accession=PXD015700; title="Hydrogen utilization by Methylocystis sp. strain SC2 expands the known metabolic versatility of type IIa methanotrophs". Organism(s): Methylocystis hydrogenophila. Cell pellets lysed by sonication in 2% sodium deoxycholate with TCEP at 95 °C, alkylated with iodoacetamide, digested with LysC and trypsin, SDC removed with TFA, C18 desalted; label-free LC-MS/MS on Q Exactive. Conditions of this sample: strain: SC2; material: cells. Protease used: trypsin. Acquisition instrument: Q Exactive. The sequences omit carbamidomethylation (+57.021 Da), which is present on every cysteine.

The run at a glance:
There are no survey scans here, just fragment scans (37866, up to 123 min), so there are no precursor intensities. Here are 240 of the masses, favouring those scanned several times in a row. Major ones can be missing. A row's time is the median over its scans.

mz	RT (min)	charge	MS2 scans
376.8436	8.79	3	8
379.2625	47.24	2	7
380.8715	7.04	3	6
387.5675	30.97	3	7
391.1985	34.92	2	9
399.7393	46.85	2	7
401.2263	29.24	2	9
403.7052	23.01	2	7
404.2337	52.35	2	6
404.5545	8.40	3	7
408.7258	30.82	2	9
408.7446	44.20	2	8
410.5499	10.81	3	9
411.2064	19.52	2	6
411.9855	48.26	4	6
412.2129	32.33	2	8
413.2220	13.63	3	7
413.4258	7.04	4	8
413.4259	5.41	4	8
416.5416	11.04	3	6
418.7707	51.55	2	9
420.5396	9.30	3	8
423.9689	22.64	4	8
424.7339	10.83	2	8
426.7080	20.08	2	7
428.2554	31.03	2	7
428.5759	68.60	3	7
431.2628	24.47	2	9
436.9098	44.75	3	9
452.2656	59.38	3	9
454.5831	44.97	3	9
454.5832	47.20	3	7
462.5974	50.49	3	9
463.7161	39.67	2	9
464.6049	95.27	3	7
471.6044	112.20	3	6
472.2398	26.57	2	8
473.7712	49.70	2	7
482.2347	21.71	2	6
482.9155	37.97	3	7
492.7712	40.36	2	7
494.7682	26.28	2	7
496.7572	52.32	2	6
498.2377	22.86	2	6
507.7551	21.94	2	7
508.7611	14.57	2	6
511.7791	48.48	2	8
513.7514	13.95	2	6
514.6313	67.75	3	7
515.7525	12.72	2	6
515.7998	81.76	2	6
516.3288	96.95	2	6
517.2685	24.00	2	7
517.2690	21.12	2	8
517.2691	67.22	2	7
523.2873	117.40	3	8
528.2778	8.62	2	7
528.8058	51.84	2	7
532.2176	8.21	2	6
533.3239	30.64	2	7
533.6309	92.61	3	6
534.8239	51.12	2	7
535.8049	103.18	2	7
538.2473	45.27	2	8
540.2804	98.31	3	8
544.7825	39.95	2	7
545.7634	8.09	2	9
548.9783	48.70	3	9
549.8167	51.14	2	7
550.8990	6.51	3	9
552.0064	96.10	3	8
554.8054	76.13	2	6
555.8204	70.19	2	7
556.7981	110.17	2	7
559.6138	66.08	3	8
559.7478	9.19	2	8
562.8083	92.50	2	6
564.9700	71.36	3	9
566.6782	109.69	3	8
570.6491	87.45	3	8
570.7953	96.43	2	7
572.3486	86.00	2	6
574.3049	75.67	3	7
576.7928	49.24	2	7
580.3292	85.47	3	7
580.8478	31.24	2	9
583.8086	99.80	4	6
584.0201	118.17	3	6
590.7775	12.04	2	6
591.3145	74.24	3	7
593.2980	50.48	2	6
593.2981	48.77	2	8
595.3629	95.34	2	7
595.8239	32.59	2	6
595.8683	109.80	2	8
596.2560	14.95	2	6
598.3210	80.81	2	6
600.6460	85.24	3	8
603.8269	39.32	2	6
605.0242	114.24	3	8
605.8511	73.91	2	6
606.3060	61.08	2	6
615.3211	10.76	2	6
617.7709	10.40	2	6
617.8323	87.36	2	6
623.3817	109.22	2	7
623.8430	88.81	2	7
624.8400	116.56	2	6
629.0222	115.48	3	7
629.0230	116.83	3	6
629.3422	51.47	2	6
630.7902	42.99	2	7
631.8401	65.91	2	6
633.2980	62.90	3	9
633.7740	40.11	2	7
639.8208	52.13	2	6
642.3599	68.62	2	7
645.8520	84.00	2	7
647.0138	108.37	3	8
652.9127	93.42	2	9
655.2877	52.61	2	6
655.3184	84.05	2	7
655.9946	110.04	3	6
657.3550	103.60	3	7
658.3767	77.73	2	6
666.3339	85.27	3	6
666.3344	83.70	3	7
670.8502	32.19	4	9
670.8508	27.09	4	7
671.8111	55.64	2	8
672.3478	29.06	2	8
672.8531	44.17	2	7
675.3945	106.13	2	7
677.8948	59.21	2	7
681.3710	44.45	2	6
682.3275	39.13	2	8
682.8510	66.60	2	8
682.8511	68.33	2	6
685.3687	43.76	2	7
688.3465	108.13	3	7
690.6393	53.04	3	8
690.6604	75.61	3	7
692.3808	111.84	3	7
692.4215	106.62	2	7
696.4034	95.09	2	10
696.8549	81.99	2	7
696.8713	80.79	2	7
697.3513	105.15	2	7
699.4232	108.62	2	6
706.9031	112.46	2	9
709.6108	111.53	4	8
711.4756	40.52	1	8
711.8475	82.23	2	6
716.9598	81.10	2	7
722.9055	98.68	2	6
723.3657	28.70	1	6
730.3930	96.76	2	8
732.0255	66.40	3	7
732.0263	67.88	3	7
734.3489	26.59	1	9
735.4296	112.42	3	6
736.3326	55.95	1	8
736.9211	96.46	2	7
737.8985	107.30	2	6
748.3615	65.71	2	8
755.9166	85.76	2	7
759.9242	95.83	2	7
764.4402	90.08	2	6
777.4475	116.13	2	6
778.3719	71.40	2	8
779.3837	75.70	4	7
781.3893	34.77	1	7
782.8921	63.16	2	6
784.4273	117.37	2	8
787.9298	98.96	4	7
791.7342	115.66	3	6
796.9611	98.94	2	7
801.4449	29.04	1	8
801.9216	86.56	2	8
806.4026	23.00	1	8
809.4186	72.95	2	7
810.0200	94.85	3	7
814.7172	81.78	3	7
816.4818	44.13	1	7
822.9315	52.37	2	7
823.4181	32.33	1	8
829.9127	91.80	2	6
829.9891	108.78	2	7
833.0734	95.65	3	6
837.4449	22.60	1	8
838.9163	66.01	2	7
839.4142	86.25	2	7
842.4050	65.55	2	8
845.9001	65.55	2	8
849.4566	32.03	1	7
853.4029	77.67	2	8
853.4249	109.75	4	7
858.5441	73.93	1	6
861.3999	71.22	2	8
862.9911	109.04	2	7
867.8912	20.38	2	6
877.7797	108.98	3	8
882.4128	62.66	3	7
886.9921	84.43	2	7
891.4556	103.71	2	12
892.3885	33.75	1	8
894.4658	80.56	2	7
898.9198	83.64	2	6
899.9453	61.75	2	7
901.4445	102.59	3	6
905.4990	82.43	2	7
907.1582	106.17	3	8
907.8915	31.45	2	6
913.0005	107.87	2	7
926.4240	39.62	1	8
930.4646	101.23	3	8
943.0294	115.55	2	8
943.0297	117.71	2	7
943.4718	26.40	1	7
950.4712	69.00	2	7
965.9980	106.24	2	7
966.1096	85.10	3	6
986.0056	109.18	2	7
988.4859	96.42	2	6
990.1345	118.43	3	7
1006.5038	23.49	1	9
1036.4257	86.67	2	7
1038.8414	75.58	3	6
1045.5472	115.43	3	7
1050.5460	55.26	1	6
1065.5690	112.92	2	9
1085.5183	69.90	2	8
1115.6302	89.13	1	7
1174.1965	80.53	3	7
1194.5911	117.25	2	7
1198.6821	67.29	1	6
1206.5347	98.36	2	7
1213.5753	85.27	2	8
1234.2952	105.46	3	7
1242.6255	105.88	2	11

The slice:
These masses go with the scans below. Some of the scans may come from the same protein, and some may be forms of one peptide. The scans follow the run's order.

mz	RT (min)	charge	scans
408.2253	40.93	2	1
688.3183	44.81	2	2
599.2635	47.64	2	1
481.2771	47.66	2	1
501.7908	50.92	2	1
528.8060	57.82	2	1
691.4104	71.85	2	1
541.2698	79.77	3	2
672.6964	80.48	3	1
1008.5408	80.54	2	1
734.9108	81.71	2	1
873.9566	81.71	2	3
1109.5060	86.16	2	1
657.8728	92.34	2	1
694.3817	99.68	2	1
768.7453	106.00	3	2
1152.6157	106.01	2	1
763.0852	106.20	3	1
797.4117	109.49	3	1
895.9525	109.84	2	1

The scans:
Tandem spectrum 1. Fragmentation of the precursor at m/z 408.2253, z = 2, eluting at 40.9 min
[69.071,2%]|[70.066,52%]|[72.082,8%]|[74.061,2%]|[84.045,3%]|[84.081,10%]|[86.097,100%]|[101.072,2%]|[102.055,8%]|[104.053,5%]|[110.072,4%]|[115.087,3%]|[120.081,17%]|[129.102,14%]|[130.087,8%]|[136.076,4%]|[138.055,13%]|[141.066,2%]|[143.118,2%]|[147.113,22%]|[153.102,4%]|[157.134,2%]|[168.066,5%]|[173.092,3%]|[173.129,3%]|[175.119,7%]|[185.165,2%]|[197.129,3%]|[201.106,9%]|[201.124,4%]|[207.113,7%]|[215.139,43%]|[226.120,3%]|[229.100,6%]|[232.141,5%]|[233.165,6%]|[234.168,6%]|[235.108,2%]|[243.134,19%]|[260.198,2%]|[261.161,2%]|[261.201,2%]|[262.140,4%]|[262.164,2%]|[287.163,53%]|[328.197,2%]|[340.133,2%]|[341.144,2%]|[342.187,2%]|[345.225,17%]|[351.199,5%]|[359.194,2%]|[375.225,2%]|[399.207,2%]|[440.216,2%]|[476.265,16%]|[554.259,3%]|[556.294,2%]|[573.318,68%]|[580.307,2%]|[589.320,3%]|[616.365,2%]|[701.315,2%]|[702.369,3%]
Peak assignments:
175.119,y1
232.141,y2
345.225,y3
476.265,y4
573.318,y5
287.163,y5^2+
243.134,b2
328.197,y3-NH3
556.294,y5-NH3
215.139,a2
201.106,int PM-CO
229.100,int PM
342.187,int PML
399.207,int PMLG
70.066,Imm-P
84.045,Imm-E-H2O
86.097,Imm-L/I
102.055,Imm-E
104.053,Imm-M
Ranked matches:
1. IEPMLGR - 99%

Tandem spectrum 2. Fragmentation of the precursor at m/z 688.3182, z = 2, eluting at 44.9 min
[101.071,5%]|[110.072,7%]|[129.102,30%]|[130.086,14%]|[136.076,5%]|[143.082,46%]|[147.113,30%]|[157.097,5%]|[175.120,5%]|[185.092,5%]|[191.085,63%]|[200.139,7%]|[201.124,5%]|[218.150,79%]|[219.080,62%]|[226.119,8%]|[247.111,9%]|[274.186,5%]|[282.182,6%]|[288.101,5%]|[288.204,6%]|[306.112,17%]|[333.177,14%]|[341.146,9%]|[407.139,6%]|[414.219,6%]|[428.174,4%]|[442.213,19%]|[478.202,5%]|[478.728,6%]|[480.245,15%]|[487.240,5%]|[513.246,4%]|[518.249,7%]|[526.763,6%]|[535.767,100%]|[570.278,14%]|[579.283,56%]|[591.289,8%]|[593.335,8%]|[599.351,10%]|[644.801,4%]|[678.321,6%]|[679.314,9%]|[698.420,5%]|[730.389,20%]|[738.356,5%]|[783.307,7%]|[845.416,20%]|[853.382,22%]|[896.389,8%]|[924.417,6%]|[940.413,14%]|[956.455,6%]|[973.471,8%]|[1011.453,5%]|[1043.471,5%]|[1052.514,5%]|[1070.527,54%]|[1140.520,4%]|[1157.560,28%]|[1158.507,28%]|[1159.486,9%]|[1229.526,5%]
Peak assignments:
147.113,y1
218.150,y2
333.177,y3
480.245,y4
593.335,y5
730.389,y6
845.416,y7
973.471,y8
487.240,y8^2+
1070.527,y9
535.767,y9^2+
1157.560,y10
579.283,y10^2+
644.801,y11^2+
219.080,b2
306.112,b3
783.307,b7
896.389,b8
1043.471,b9
1229.526,b11
129.102,y1-H2O
130.086,y1-NH3
200.139,y2-H2O
201.124,y2-NH3
956.455,y8-NH3
478.728,y8-NH3^2+
1052.514,y9-H2O
526.763,y9-H2O^2+
570.278,y10-H2O^2+
288.101,b3-H2O
191.085,a2
679.314,precursor-H2O^2+
157.097,int SP-CO
185.092,int SP
226.119,int PQ
341.146,int PQD
428.174,int SPQD
478.202,int PQDH
513.246,int DHLF
591.289,int PQDHL
738.356,int PQDHLF
101.071,Imm-Q
110.072,Imm-H
Ranked matches:
1. SMSPQDHLFDAK - 99%

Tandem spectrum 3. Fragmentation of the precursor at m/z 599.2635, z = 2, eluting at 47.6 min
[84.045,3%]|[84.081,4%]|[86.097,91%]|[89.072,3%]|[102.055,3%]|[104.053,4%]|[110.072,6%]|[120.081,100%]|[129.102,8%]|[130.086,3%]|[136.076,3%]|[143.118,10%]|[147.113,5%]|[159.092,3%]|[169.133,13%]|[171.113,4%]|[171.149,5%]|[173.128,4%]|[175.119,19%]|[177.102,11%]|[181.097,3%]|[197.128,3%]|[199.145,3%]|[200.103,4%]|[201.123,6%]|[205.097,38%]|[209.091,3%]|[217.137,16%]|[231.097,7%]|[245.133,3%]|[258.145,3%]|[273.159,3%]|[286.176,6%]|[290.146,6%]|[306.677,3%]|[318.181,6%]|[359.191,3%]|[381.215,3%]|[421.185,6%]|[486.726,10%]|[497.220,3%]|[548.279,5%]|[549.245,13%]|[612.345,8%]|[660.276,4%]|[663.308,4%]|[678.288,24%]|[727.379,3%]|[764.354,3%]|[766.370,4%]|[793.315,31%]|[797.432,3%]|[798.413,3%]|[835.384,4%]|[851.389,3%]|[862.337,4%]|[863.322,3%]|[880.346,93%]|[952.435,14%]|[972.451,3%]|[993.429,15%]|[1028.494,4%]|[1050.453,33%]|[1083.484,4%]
Peak assignments:
175.119,y1
290.146,y2
421.185,y3
549.245,y4
678.288,y5
793.315,y6
880.346,y7
993.429,y8
497.220,y8^2+
1050.453,y9
205.097,b2
318.181,b3
660.276,y5-H2O
862.337,y7-H2O
863.322,y7-NH3
177.102,a2
143.118,int GL-CO
171.113,int GL
173.128,int LS-CO
201.123,int LS
258.145,int GLS
84.045,Imm-E-H2O
86.097,Imm-L/I
102.055,Imm-E
104.053,Imm-M
120.081,Imm-F
Ranked matches:
1. FGLSDEQMDR - 99%

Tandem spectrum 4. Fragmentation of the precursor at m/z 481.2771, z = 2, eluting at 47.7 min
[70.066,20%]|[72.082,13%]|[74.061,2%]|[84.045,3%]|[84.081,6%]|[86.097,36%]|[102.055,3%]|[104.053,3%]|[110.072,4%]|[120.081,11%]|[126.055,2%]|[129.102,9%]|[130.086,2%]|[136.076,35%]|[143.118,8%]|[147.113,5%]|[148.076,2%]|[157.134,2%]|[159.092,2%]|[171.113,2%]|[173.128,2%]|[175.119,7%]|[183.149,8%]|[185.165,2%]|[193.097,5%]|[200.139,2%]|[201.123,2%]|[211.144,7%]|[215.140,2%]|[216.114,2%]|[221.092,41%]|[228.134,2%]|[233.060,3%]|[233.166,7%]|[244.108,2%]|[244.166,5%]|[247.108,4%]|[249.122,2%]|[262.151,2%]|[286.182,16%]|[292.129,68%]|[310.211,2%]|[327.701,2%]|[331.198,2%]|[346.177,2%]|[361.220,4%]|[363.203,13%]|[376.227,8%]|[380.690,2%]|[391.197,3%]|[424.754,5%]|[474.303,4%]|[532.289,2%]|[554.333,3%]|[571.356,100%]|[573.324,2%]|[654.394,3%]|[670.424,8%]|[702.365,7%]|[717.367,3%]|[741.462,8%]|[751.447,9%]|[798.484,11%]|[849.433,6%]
Peak assignments:
175.119,y1
262.151,y2
361.220,y3
474.303,y4
571.356,y5
286.182,y5^2+
670.424,y6
741.462,y7
798.484,y8
221.092,b2
292.129,b3
391.197,b4
554.333,y5-NH3
193.097,a2
363.203,a4
143.118,int AV-CO
171.113,int AV
183.149,int PI-CO
211.144,int PI
228.134,int GAV
310.211,int VPI
70.066,Imm-P
72.082,Imm-V
86.097,Imm-L/I
136.076,Imm-Y
Ranked matches:
1. YGAVPIVSR - 99%

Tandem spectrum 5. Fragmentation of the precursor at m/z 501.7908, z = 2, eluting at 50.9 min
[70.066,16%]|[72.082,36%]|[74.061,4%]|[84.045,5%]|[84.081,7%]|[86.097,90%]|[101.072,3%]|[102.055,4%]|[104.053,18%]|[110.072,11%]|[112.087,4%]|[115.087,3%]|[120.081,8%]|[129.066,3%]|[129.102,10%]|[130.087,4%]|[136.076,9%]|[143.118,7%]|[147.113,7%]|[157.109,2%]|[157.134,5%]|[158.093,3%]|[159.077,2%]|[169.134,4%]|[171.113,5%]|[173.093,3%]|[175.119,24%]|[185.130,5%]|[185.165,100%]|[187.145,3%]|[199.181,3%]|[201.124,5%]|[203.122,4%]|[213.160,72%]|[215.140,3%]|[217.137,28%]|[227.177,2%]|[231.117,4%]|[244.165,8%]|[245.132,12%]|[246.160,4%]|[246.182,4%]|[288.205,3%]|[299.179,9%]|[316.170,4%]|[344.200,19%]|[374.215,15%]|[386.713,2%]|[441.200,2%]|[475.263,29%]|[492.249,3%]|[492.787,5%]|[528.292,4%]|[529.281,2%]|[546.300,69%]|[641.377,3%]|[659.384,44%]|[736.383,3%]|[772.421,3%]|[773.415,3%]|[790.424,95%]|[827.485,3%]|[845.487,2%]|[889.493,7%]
Peak assignments:
175.119,y1
374.215,y4
475.263,y5
546.300,y6
659.384,y7
790.424,y8
889.493,y9
213.160,b2
344.200,b3
157.109,y1-H2O
158.093,y1-NH3
528.292,y6-H2O
641.377,y7-H2O
772.421,y8-H2O
386.713,y8-H2O^2+
185.165,a2
492.787,precursor-H2O^2+
101.072,int GA-CO
129.066,int GA
157.134,int LA-CO
159.077,int TG
173.093,int AT
185.130,int LA
203.122,int VM-CO
217.137,int ML-CO
231.117,int VM
245.132,int ML
316.170,int MLA
72.082,Imm-V
74.061,Imm-T
86.097,Imm-L/I
104.053,Imm-M
112.087,Imm-R-NH3
Ranked matches:
1. LVMLATGAAR - 99%

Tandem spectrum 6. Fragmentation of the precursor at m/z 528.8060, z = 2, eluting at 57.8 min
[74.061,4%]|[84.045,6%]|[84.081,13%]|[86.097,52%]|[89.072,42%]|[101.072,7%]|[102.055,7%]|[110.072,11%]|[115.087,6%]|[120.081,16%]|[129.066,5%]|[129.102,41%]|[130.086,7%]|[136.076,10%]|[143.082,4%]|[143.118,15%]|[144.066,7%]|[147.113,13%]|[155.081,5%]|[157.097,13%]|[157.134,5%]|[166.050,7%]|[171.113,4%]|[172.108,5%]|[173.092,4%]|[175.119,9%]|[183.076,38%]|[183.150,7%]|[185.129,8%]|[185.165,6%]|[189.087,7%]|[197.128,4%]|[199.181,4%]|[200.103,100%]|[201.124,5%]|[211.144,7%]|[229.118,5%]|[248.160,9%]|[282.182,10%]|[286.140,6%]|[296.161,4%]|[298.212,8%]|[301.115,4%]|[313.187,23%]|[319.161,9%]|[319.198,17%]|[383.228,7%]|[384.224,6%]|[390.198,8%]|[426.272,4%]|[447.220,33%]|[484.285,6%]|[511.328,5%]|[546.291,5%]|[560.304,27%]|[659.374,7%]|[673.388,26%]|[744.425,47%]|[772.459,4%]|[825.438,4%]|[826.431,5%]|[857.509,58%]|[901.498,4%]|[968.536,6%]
Peak assignments:
147.113,y1
319.161,y3
390.198,y4
447.220,y5
560.304,y6
673.388,y7
744.425,y8
857.509,y9
200.103,b2
313.187,b3
384.224,b4
129.102,y1-H2O
130.086,y1-NH3
968.536,y10-NH3
484.285,y10-H2O^2+
183.076,b2-NH3
296.161,b3-NH3
172.108,a2
129.066,int GA
143.118,int LG-CO
157.134,int LA-CO
171.113,int LG
185.129,int LA
298.212,int LAL
301.115,int GAGD
426.272,int QLAL
84.045,Imm-Q-NH3
84.081,Imm-K-NH3
86.097,Imm-L/I
101.072,Imm-Q
Ranked matches:
1. AQLALLGAGDK - 99%

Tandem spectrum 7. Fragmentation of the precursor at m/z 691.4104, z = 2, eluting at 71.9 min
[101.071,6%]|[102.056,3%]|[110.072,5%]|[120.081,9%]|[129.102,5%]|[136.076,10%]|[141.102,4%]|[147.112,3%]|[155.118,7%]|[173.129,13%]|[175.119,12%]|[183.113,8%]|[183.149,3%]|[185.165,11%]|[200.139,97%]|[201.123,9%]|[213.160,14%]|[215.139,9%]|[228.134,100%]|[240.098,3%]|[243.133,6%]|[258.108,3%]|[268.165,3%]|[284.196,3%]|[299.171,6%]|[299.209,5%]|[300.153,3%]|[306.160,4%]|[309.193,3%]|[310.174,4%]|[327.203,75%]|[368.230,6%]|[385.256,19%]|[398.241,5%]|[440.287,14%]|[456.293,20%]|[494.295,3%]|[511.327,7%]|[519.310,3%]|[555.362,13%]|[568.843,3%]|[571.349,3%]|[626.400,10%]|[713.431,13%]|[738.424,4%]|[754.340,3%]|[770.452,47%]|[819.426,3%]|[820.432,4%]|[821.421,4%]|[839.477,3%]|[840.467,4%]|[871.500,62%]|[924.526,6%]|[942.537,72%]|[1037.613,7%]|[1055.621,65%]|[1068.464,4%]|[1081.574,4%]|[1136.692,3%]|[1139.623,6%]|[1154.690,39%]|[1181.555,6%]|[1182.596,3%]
Peak assignments:
175.119,y1
385.256,y3
456.293,y4
555.362,y5
626.400,y6
713.431,y7
770.452,y8
871.500,y9
942.537,y10
1055.621,y11
1154.690,y12
228.134,b2
327.203,b3
440.287,b4
511.327,b5
368.230,y3-NH3
924.526,y10-H2O
1037.613,y11-H2O
519.310,y11-H2O^2+
568.843,y12-H2O^2+
309.193,b3-H2O
310.174,b3-NH3
494.295,b5-NH3
200.139,a2
299.209,a3
185.165,int IV-CO
213.160,int IV
268.165,int VAP
284.196,int VLA
Ranked matches:
1. NIVLATGSAVAPLR - 99%

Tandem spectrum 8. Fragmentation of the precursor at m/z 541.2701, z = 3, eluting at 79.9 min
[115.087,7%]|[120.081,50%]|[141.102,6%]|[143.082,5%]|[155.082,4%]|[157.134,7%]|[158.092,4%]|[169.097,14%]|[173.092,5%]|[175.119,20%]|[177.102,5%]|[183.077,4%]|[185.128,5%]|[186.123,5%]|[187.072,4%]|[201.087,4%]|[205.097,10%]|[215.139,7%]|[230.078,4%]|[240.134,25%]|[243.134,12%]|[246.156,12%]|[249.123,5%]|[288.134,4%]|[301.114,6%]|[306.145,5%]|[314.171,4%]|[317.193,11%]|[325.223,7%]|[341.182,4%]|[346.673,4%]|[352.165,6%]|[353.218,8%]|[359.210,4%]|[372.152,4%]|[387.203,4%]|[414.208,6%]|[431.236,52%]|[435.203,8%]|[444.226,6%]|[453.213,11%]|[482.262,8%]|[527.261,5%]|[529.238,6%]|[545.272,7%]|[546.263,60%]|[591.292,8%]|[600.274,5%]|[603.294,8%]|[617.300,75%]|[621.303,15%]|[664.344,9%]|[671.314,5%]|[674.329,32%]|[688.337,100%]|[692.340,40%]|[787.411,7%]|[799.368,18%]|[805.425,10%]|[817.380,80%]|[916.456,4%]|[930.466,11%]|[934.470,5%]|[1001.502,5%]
Peak assignments:
175.119,y1
246.156,y2
317.193,y3
431.236,y4
546.263,y5
617.300,y6
688.337,y7
817.380,y8
930.466,y9
1001.502,y10
205.097,b2
352.165,b3
453.213,b4
621.303,b6
692.340,b7
805.425,b8
934.470,b9
158.092,y1-NH3
414.208,y4-NH3
529.238,y5-NH3
600.274,y6-NH3
671.314,y7-NH3
799.368,y8-H2O
435.203,b4-H2O
603.294,b6-H2O
674.329,b7-H2O
787.411,b8-H2O
916.456,b9-H2O
177.102,a2
664.344,a7
115.087,int AA-CO
141.102,int PA-CO
143.082,int AA
157.134,int AI-CO
169.097,int PA
173.092,int EA-CO
183.077,int EA-H2O
185.128,int AI
187.072,int AD
201.087,int EA
215.139,int IE-CO
230.078,int DN
240.134,int PAA
243.134,int IE
249.123,int FT
288.134,int GFT-H2O
301.114,int ADN
306.145,int GFT
314.171,int AIE
341.182,int TPAA
353.218,int PAAI
372.152,int AADN
482.262,int PAAIE
120.081,Imm-F
Ranked matches:
1. FGFTPAAIEAADNAAR - 99%

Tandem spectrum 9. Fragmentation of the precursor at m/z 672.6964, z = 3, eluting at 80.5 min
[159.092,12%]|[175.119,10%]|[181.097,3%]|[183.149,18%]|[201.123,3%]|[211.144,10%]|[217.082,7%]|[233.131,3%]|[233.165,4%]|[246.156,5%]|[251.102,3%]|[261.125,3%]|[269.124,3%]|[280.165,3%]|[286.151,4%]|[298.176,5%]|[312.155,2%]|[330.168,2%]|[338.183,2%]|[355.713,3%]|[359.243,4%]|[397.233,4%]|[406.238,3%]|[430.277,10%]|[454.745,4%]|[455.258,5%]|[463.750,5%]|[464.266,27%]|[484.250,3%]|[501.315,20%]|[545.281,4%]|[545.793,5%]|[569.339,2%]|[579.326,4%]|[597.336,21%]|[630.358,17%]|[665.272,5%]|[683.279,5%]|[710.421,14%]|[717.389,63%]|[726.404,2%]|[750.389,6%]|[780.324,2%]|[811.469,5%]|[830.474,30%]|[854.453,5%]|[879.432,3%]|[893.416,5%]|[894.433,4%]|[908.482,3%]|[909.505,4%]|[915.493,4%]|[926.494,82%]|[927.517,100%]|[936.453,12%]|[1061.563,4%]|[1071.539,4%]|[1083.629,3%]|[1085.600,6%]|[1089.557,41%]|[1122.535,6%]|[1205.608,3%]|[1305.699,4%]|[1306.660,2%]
Peak assignments: nothing assigned
Ranked matches: unassigned

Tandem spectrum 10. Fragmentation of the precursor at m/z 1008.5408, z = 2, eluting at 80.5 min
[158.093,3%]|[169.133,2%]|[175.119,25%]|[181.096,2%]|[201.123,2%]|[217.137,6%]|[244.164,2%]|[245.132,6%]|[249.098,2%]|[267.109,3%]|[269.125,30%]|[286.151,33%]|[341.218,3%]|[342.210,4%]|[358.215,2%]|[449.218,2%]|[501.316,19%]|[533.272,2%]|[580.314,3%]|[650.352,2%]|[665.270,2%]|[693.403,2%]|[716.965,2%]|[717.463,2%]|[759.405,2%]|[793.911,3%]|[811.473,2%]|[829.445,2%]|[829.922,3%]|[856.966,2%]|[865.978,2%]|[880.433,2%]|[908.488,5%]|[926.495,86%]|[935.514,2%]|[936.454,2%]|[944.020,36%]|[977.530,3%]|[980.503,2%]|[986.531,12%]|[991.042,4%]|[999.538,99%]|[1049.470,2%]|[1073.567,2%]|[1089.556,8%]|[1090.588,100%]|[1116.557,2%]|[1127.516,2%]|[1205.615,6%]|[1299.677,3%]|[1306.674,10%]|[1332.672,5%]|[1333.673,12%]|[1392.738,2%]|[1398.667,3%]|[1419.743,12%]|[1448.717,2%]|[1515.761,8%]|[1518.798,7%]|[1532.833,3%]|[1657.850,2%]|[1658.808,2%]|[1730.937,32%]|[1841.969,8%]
Peak assignments: nothing assigned
Ranked matches: unknown

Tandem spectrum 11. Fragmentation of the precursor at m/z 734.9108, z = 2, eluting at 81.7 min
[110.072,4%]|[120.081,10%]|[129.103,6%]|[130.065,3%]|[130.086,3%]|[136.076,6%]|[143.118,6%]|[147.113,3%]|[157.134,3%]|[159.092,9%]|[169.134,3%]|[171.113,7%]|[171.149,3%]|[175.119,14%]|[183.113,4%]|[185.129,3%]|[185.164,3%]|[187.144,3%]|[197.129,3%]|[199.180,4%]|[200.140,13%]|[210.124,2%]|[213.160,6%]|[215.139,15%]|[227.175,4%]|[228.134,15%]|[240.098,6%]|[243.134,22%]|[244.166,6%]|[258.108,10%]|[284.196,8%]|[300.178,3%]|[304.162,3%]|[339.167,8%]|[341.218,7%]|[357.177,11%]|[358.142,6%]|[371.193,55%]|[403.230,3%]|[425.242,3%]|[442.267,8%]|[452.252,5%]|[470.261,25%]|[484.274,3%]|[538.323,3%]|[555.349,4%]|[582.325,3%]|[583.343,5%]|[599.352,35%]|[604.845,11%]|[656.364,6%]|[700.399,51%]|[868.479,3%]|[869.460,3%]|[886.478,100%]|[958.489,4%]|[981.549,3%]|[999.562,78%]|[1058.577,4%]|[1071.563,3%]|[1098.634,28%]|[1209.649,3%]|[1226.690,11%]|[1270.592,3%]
Peak assignments:
175.119,y1
304.162,y2
403.230,y3
599.352,y5
700.399,y6
886.478,y7
999.562,y8
1098.634,y9
1226.690,y10
243.134,b2
371.193,b3
470.261,b4
583.343,b5
582.325,y5-NH3
869.460,y7-NH3
981.549,y8-H2O
604.845,y10-H2O^2+
452.252,b4-H2O
215.139,a2
442.267,a4
555.349,a5
169.134,int PV-CO
185.164,int VL-CO
197.129,int PV
200.140,int QV-CO
213.160,int VL
228.134,int QV
240.098,int EQ-H2O
258.108,int EQ
339.167,int EQV-H2O
341.218,int QVL
357.177,int EQV
425.242,int PVVE
159.092,Imm-W
Ranked matches:
1. IEQVLWTPVVER - 99%

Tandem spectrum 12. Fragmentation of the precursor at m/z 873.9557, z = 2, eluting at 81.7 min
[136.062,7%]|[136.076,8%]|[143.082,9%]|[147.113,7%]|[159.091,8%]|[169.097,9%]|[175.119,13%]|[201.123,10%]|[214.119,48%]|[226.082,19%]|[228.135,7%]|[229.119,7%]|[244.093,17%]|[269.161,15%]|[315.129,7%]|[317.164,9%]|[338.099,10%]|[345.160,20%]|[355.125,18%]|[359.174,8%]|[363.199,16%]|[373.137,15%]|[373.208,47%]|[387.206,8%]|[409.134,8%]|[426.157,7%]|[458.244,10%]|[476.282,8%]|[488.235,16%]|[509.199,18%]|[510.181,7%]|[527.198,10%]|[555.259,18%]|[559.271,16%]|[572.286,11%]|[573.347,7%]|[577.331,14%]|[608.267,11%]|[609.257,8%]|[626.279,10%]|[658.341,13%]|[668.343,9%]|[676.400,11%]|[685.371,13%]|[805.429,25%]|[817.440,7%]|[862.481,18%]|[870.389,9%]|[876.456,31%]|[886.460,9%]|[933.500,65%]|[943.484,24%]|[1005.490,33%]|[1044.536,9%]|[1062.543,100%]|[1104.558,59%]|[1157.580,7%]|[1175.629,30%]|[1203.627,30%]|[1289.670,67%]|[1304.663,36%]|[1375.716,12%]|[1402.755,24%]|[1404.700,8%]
Peak assignments:
175.119,y1
363.199,y3
476.282,y4
577.331,y5
676.400,y6
933.500,y9
1062.543,y10
1175.629,y11
1289.670,y12
1402.755,y13
143.082,b2
214.119,b3
345.160,b4
458.244,b5
572.286,b6
685.371,b7
1044.536,y10-H2O
555.259,b6-NH3
668.343,b7-NH3
317.164,a4
201.123,int VT
228.135,int LN
229.119,int EV
359.174,int MLN
387.206,int AAML
Ranked matches:
1. AAAMLNIEGAEVTITSR - 99%

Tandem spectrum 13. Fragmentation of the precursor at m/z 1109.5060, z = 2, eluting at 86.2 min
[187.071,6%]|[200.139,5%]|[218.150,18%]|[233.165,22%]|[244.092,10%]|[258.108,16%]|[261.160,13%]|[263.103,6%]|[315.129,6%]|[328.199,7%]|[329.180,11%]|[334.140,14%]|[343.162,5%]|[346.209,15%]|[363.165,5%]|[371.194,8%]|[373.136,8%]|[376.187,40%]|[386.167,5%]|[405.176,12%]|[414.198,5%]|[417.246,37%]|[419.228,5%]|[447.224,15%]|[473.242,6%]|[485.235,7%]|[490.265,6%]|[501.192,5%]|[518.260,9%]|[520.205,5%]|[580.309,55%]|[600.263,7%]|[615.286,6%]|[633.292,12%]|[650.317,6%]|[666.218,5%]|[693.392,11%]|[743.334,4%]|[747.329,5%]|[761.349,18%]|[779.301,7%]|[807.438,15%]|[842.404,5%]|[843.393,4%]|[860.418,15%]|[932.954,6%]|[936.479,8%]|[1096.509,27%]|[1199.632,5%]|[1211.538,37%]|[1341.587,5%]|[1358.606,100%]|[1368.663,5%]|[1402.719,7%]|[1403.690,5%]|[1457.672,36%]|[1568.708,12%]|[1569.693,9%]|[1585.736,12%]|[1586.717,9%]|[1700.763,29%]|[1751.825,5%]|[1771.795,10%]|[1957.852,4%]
Peak assignments:
218.150,y2
346.209,y3
417.246,y4
580.309,y5
693.392,y6
807.438,y7
936.479,y8
1096.509,y9
1211.538,y10
1358.606,y11
1457.672,y12
1585.736,y13
1700.763,y14
1771.795,y15
1957.852,y17
261.160,b2
376.187,b3
447.224,b4
518.260,b5
633.292,b6
761.349,b7
860.418,b8
200.139,y2-H2O
328.199,y3-H2O
329.180,y3-NH3
1341.587,y11-NH3
1568.708,y13-NH3
743.334,b7-H2O
842.404,b8-H2O
843.393,b8-NH3
233.165,a2
419.228,a4
490.265,a5
187.071,int DA
244.092,int DQ
258.108,int DAA
263.103,int FD
315.129,int ADQ
334.140,int FDA
343.162,int DQV
363.165,int YAQ
373.136,int DAAD
386.167,int AADQ
405.176,int FDAA
414.198,int ADQV
Ranked matches:
1. LFDAADQVFDCENIYAQAK - 99%

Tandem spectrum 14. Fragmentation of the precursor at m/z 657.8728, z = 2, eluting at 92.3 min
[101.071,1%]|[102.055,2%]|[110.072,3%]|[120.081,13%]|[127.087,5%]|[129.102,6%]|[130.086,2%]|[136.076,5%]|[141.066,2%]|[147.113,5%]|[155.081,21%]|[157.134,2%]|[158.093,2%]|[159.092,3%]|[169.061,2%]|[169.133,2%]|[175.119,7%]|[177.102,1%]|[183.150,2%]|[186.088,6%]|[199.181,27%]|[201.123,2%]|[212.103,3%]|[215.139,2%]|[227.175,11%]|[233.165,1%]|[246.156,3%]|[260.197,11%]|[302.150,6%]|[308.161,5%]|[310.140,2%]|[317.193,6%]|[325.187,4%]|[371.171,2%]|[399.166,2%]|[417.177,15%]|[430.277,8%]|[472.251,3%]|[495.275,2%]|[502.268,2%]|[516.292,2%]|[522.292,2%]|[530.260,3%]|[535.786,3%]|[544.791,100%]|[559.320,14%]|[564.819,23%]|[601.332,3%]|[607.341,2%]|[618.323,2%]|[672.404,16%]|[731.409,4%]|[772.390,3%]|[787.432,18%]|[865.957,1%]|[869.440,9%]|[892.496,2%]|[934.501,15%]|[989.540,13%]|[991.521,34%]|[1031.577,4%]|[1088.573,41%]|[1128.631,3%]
Peak assignments:
175.119,y1
246.156,y2
317.193,y3
430.277,y4
559.320,y5
672.404,y6
787.432,y7
934.501,y8
991.521,y9
1088.573,y10
544.791,y10^2+
601.332,y11^2+
227.175,b2
158.093,y1-NH3
535.786,y10-H2O^2+
199.181,a2
127.087,int PG-CO
155.081,int PG
302.150,int PGF
417.177,int PGFD
530.260,int PGFDL
102.055,Imm-E
120.081,Imm-F
Ranked matches:
1. ILPGFDLEIAAR - 99%

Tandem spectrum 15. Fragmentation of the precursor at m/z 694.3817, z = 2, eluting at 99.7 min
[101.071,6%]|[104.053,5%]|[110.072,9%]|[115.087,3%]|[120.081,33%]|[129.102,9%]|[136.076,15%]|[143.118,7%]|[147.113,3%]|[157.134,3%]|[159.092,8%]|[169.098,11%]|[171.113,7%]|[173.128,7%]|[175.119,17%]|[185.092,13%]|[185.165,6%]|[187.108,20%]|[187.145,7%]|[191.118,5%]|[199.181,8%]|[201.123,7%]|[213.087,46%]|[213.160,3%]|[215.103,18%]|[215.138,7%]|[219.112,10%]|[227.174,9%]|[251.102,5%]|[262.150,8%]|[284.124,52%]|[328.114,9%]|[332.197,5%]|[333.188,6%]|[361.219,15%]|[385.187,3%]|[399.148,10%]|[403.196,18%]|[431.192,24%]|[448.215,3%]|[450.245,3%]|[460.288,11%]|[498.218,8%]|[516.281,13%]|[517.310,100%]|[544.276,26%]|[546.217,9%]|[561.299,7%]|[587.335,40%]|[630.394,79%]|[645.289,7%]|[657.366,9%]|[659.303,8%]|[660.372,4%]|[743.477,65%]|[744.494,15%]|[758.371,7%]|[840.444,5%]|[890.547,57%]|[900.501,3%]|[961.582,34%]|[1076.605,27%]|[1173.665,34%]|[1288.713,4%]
Peak assignments:
175.119,y1
262.150,y2
361.219,y3
460.288,y4
517.310,y5
630.394,y6
743.477,y7
890.547,y8
961.582,y9
1076.605,y10
1173.665,y11
587.335,y11^2+
215.103,b2
498.218,b5
645.289,b6
758.371,b7
187.108,a2
143.118,int LG-CO
171.113,int LG
185.092,int DP-CO
191.118,int AF-CO
199.181,int LL-CO
213.087,int DP
219.112,int AF
227.174,int LL
284.124,int PDA
328.114,int DPD
332.197,int AFL
399.148,int DPDA
431.192,int PDAF
544.276,int PDAFL
120.081,Imm-F
Ranked matches:
1. VDPDAFLLGVVSR - 99%

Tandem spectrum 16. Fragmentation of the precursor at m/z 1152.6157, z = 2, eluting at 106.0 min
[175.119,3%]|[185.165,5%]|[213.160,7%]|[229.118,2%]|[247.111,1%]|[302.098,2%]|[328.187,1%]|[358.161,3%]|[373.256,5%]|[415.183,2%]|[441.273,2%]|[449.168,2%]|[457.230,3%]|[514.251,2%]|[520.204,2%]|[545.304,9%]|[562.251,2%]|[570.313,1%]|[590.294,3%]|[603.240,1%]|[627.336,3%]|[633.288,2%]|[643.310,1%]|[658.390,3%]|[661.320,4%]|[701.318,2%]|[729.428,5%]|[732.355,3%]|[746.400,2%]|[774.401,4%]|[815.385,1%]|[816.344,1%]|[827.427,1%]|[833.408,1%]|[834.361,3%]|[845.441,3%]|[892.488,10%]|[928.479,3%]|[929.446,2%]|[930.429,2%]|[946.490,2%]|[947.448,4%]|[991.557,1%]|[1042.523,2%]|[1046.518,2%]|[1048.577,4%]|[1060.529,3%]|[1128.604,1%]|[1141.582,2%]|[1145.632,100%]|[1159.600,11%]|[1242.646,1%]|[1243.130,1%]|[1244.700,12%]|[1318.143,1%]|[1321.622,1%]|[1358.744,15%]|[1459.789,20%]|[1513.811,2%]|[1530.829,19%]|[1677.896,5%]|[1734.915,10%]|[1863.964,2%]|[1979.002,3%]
Peak assignments:
175.119,y1
373.256,y3
545.304,y5
658.390,y6
729.428,y7
892.488,y8
991.557,y9
1048.577,y10
1145.632,y11
1244.700,y12
1358.744,y13
1459.789,y14
1530.829,y15
1677.896,y16
1734.915,y17
1863.964,y18
1979.002,y19
213.160,b2
441.273,b4
570.313,b5
627.336,b6
774.401,b7
845.441,b8
946.490,b9
1060.529,b10
1159.600,b11
1128.604,y11-NH3
1513.811,y15-NH3
827.427,b8-H2O
928.479,b9-H2O
1042.523,b10-H2O
1141.582,b11-H2O
185.165,a2
229.118,int ID
302.098,int DEG
328.187,int VID
358.161,int IDE
415.183,int IDEG
449.168,int DEGF
457.230,int VIDE
Ranked matches:
1. IVIDEGFATNVPGVYAIGDVVR - 99%

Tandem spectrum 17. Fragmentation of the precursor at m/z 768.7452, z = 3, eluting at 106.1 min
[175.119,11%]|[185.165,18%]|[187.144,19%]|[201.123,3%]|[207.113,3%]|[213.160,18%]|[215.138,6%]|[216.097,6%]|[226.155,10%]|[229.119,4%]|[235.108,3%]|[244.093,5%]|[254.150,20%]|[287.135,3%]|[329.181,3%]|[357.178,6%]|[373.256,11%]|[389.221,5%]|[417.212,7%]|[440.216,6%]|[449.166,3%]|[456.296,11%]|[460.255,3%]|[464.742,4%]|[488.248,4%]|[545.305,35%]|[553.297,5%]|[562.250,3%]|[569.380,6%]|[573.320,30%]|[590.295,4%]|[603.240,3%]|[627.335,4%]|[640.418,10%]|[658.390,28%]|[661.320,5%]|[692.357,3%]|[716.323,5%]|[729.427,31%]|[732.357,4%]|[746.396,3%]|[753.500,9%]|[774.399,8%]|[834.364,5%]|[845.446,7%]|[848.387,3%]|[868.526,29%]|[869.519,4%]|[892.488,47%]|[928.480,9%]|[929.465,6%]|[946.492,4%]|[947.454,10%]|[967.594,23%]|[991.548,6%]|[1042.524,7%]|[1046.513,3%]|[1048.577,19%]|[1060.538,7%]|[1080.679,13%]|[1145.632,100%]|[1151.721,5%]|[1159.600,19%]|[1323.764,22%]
The same neutral mass as scan 16, in a different charge state and at about the same time. Shared peaks include that scan's y3, y5, y6, y7, y8, y9, y10 and y11.
Peak assignments:
175.119,y1
373.256,y3
545.305,y5
658.390,y6
729.427,y7
892.488,y8
991.548,y9
1048.577,y10
1145.632,y11
573.320,y11^2+
213.160,b2
627.335,b6
774.399,b7
845.446,b8
946.492,b9
1060.538,b10
1159.600,b11
928.480,b9-H2O
1042.524,b10-H2O
185.165,a2
201.123,int ID-CO
207.113,int YA-CO
216.097,int TN
229.119,int ID
235.108,int YA
254.150,int VPG
287.135,int ATN
357.178,int AIGD
417.212,int PGVY
449.166,int DEGF
488.248,int PGVYA
Ranked matches:
1. IVIDEGFATNVPGVYAIGDVVR - 99%

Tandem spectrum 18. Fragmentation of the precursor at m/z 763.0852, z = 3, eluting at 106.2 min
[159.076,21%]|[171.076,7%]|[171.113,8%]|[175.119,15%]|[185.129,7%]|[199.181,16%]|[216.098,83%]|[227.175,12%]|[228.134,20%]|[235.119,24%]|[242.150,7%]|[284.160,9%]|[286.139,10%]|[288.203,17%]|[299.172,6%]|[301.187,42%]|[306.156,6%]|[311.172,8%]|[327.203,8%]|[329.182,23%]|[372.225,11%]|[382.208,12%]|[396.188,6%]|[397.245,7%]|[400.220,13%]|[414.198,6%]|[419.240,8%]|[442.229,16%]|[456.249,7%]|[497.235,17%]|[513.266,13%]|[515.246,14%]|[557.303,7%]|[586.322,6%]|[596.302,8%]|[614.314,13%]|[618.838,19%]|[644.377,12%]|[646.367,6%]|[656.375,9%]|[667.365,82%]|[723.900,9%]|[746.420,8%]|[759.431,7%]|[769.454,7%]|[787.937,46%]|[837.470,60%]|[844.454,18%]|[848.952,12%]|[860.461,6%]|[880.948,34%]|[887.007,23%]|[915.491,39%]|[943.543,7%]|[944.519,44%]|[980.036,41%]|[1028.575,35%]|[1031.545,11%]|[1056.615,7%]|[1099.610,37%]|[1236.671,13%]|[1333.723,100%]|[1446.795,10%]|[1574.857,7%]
Peak assignments:
175.119,y1
288.203,y2
644.377,y5
844.454,y7
915.491,y8
1028.575,y9
1099.610,y10
1236.671,y11
618.838,y11^2+
1333.723,y12
667.365,y12^2+
1446.795,y13
723.900,y13^2+
759.431,y14^2+
1574.857,y15
787.937,y15^2+
837.470,y16^2+
887.007,y17^2+
944.519,y18^2+
980.036,y19^2+
159.076,b2
216.098,b3
329.182,b4
400.220,b5
515.246,b6
614.314,b7
311.172,b4-H2O
382.208,b5-H2O
497.235,b6-H2O
596.302,b7-H2O
301.187,a4
372.225,a5
586.322,a7
171.113,int GL
185.129,int LA
228.134,int NI
235.119,int PH
242.150,int GLA
286.139,int ADV
299.172,int GGLA
306.156,int PHA
327.203,int VVGA
419.240,int ALPH
Ranked matches:
1. TGGLADVVGALPHALAAENIELR - 99%

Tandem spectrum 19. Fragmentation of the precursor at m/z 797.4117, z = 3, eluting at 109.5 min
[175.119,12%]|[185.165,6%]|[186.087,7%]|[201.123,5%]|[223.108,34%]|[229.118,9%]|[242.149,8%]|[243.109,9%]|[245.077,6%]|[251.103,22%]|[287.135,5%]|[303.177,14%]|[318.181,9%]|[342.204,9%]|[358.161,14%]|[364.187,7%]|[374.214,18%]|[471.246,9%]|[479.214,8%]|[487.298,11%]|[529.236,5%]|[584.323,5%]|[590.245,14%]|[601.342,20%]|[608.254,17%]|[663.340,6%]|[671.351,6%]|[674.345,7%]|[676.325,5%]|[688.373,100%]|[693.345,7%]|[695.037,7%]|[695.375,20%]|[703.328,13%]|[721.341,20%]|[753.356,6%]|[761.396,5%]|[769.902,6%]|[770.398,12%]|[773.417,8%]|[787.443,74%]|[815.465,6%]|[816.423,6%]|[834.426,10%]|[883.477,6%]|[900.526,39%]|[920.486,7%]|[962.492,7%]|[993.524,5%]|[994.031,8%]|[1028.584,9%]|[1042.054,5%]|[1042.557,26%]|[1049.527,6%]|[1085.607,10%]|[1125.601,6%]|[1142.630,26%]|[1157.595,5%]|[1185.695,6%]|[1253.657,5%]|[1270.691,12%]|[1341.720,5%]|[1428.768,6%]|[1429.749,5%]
Peak assignments:
175.119,y1
303.177,y2
374.214,y3
487.298,y4
601.342,y5
688.373,y6
787.443,y7
900.526,y8
1028.584,y9
1085.607,y10
1142.630,y11
1270.691,y12
1341.720,y13
1428.768,y14
251.103,b2
364.187,b3
479.214,b4
608.254,b5
721.341,b6
834.426,b7
962.492,b8
671.351,y6-NH3
1125.601,y11-NH3
1253.657,y12-NH3
769.902,y15-H2O^2+
770.398,y15-NH3^2+
883.477,y17-NH3^2+
590.245,b5-H2O
703.328,b6-H2O
223.108,a2
693.345,a6
186.087,int QG
201.123,int LD-CO
229.118,int LD
242.149,int LQ
243.109,int QGG
245.077,int DE
287.135,int QSA
358.161,int LDE
471.246,int LDEI
Ranked matches:
1. SYLDEILQSAQGGQLVSNLAQR - 99%

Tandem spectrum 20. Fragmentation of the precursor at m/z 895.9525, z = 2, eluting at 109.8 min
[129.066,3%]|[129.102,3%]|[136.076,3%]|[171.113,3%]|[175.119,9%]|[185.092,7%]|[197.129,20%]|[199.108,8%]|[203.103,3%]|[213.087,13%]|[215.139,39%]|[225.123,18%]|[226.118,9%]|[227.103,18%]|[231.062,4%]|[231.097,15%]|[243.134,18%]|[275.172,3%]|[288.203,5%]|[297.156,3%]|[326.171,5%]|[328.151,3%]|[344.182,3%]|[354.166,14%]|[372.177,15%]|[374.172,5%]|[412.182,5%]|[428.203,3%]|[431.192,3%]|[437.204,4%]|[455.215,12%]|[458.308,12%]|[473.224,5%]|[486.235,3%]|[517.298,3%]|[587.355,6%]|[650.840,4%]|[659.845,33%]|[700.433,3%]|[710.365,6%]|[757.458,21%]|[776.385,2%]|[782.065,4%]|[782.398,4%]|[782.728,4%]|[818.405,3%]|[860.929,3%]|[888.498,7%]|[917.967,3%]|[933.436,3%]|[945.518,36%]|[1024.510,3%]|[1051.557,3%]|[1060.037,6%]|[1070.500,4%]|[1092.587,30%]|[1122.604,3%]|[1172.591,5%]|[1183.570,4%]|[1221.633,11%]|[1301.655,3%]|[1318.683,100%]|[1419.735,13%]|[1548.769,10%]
Peak assignments:
175.119,y1
288.203,y2
458.308,y4
587.355,y5
700.433,y6
757.458,y7
888.498,y8
945.518,y9
1092.587,y10
1221.633,y11
1318.683,y12
659.845,y12^2+
1419.735,y13
710.365,y13^2+
1548.769,y14
243.134,b2
372.177,b3
473.224,b4
1301.655,y12-NH3
650.840,y12-H2O^2+
225.123,b2-H2O
354.166,b3-H2O
455.215,b4-H2O
215.139,a2
344.182,a3
171.113,int GL
199.108,int TP
203.103,int ET-CO
213.087,int ET-H2O
227.103,int PE
231.097,int ET
328.151,int ETP
374.172,int PEF
431.192,int PEFG
Ranked matches:
1. EIETPEFGMGLEGLLR - 99%

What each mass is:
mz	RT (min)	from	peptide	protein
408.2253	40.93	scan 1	IEPMLGR	genX
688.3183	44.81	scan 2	SMSPQDHLFDAK	Hemerythrin domain-containing protein (A0A3G8M705)
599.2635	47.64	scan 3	FGLSDEQMDR	DUF937 domain-containing protein (A0A3G8M6S3)
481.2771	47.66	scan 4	YGAVPIVSR	glgA
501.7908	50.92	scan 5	LVMLATGAAR	genX
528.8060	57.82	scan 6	AQLALLGAGDK	glgA
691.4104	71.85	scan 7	NIVLATGSAVAPLR	Dihydrolipoyl dehydrogenase (A0ABX6EES5)
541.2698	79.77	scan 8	FGFTPAAIEAADNAAR	Methylenetetrahydrofolate dehydrogenase (A0ABX6EJM2)
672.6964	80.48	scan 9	unassigned	-
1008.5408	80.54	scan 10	unassigned	-
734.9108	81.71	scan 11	IEQVLWTPVVER	a variant or close relative of genX
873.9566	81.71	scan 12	AAAMLNIEGAEVTITSR	a variant or close relative of Methylenetetrahydrofolate dehydrogenase (A0ABX6EJM2)
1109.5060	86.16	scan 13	LFDAADQVFDCENIYAQAK	Methylenetetrahydrofolate dehydrogenase (A0ABX6EJM2)
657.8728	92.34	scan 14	ILPGFDLEIAAR	Dihydrolipoyl dehydrogenase (A0ABX6EES5)
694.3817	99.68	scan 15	VDPDAFLLGVVSR	glgA
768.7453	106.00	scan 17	IVIDEGFATNVPGVYAIGDVVR	a variant or close relative of Dihydrolipoyl dehydrogenase (A0ABX6EES5)
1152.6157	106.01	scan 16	IVIDEGFATNVPGVYAIGDVVR	a variant or close relative of Dihydrolipoyl dehydrogenase (A0ABX6EES5)
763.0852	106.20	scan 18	TGGLADVVGALPHALAAENIELR	glgA
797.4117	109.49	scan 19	SYLDEILQSAQGGQLVSNLAQR	DUF937 domain-containing protein (A0A3G8M6S3)
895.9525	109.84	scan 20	EIETPEFGMGLEGLLR	glgA

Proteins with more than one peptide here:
- Scans 1, 5 and 11: 3 peptides of EF-P lysine aminoacylase GenX (genX, A0ABX6EII9, Methylocystis rosea) or of its close relatives.
- Scans 3 and 19: 2 peptides of DUF937 domain-containing protein (EHO51_09200, A0A3G8M6S3, Methylocystis rosea). These scans cover residues 2-33 of its 289 residues.
- Scans 4, 6, 15, 18 and 20: 5 peptides of Glycogen synthase (glgA, A0A3G8MA22, Methylocystis rosea). These scans cover residues 19-41, 223-238, 291-303, 325-335 and 392-400 of its 485 residues.
- Scans 7, 14, 16 and 17: 3 peptides of Dihydrolipoyl dehydrogenase (F7D13_04260, A0ABX6EES5, Methylocystis rosea) or of its close relatives.
- Scans 8, 12 and 13: 3 peptides of Methylenetetrahydrofolate dehydrogenase (F7D13_11775, A0ABX6EJM2, Methylocystis rosea) or of its close relatives.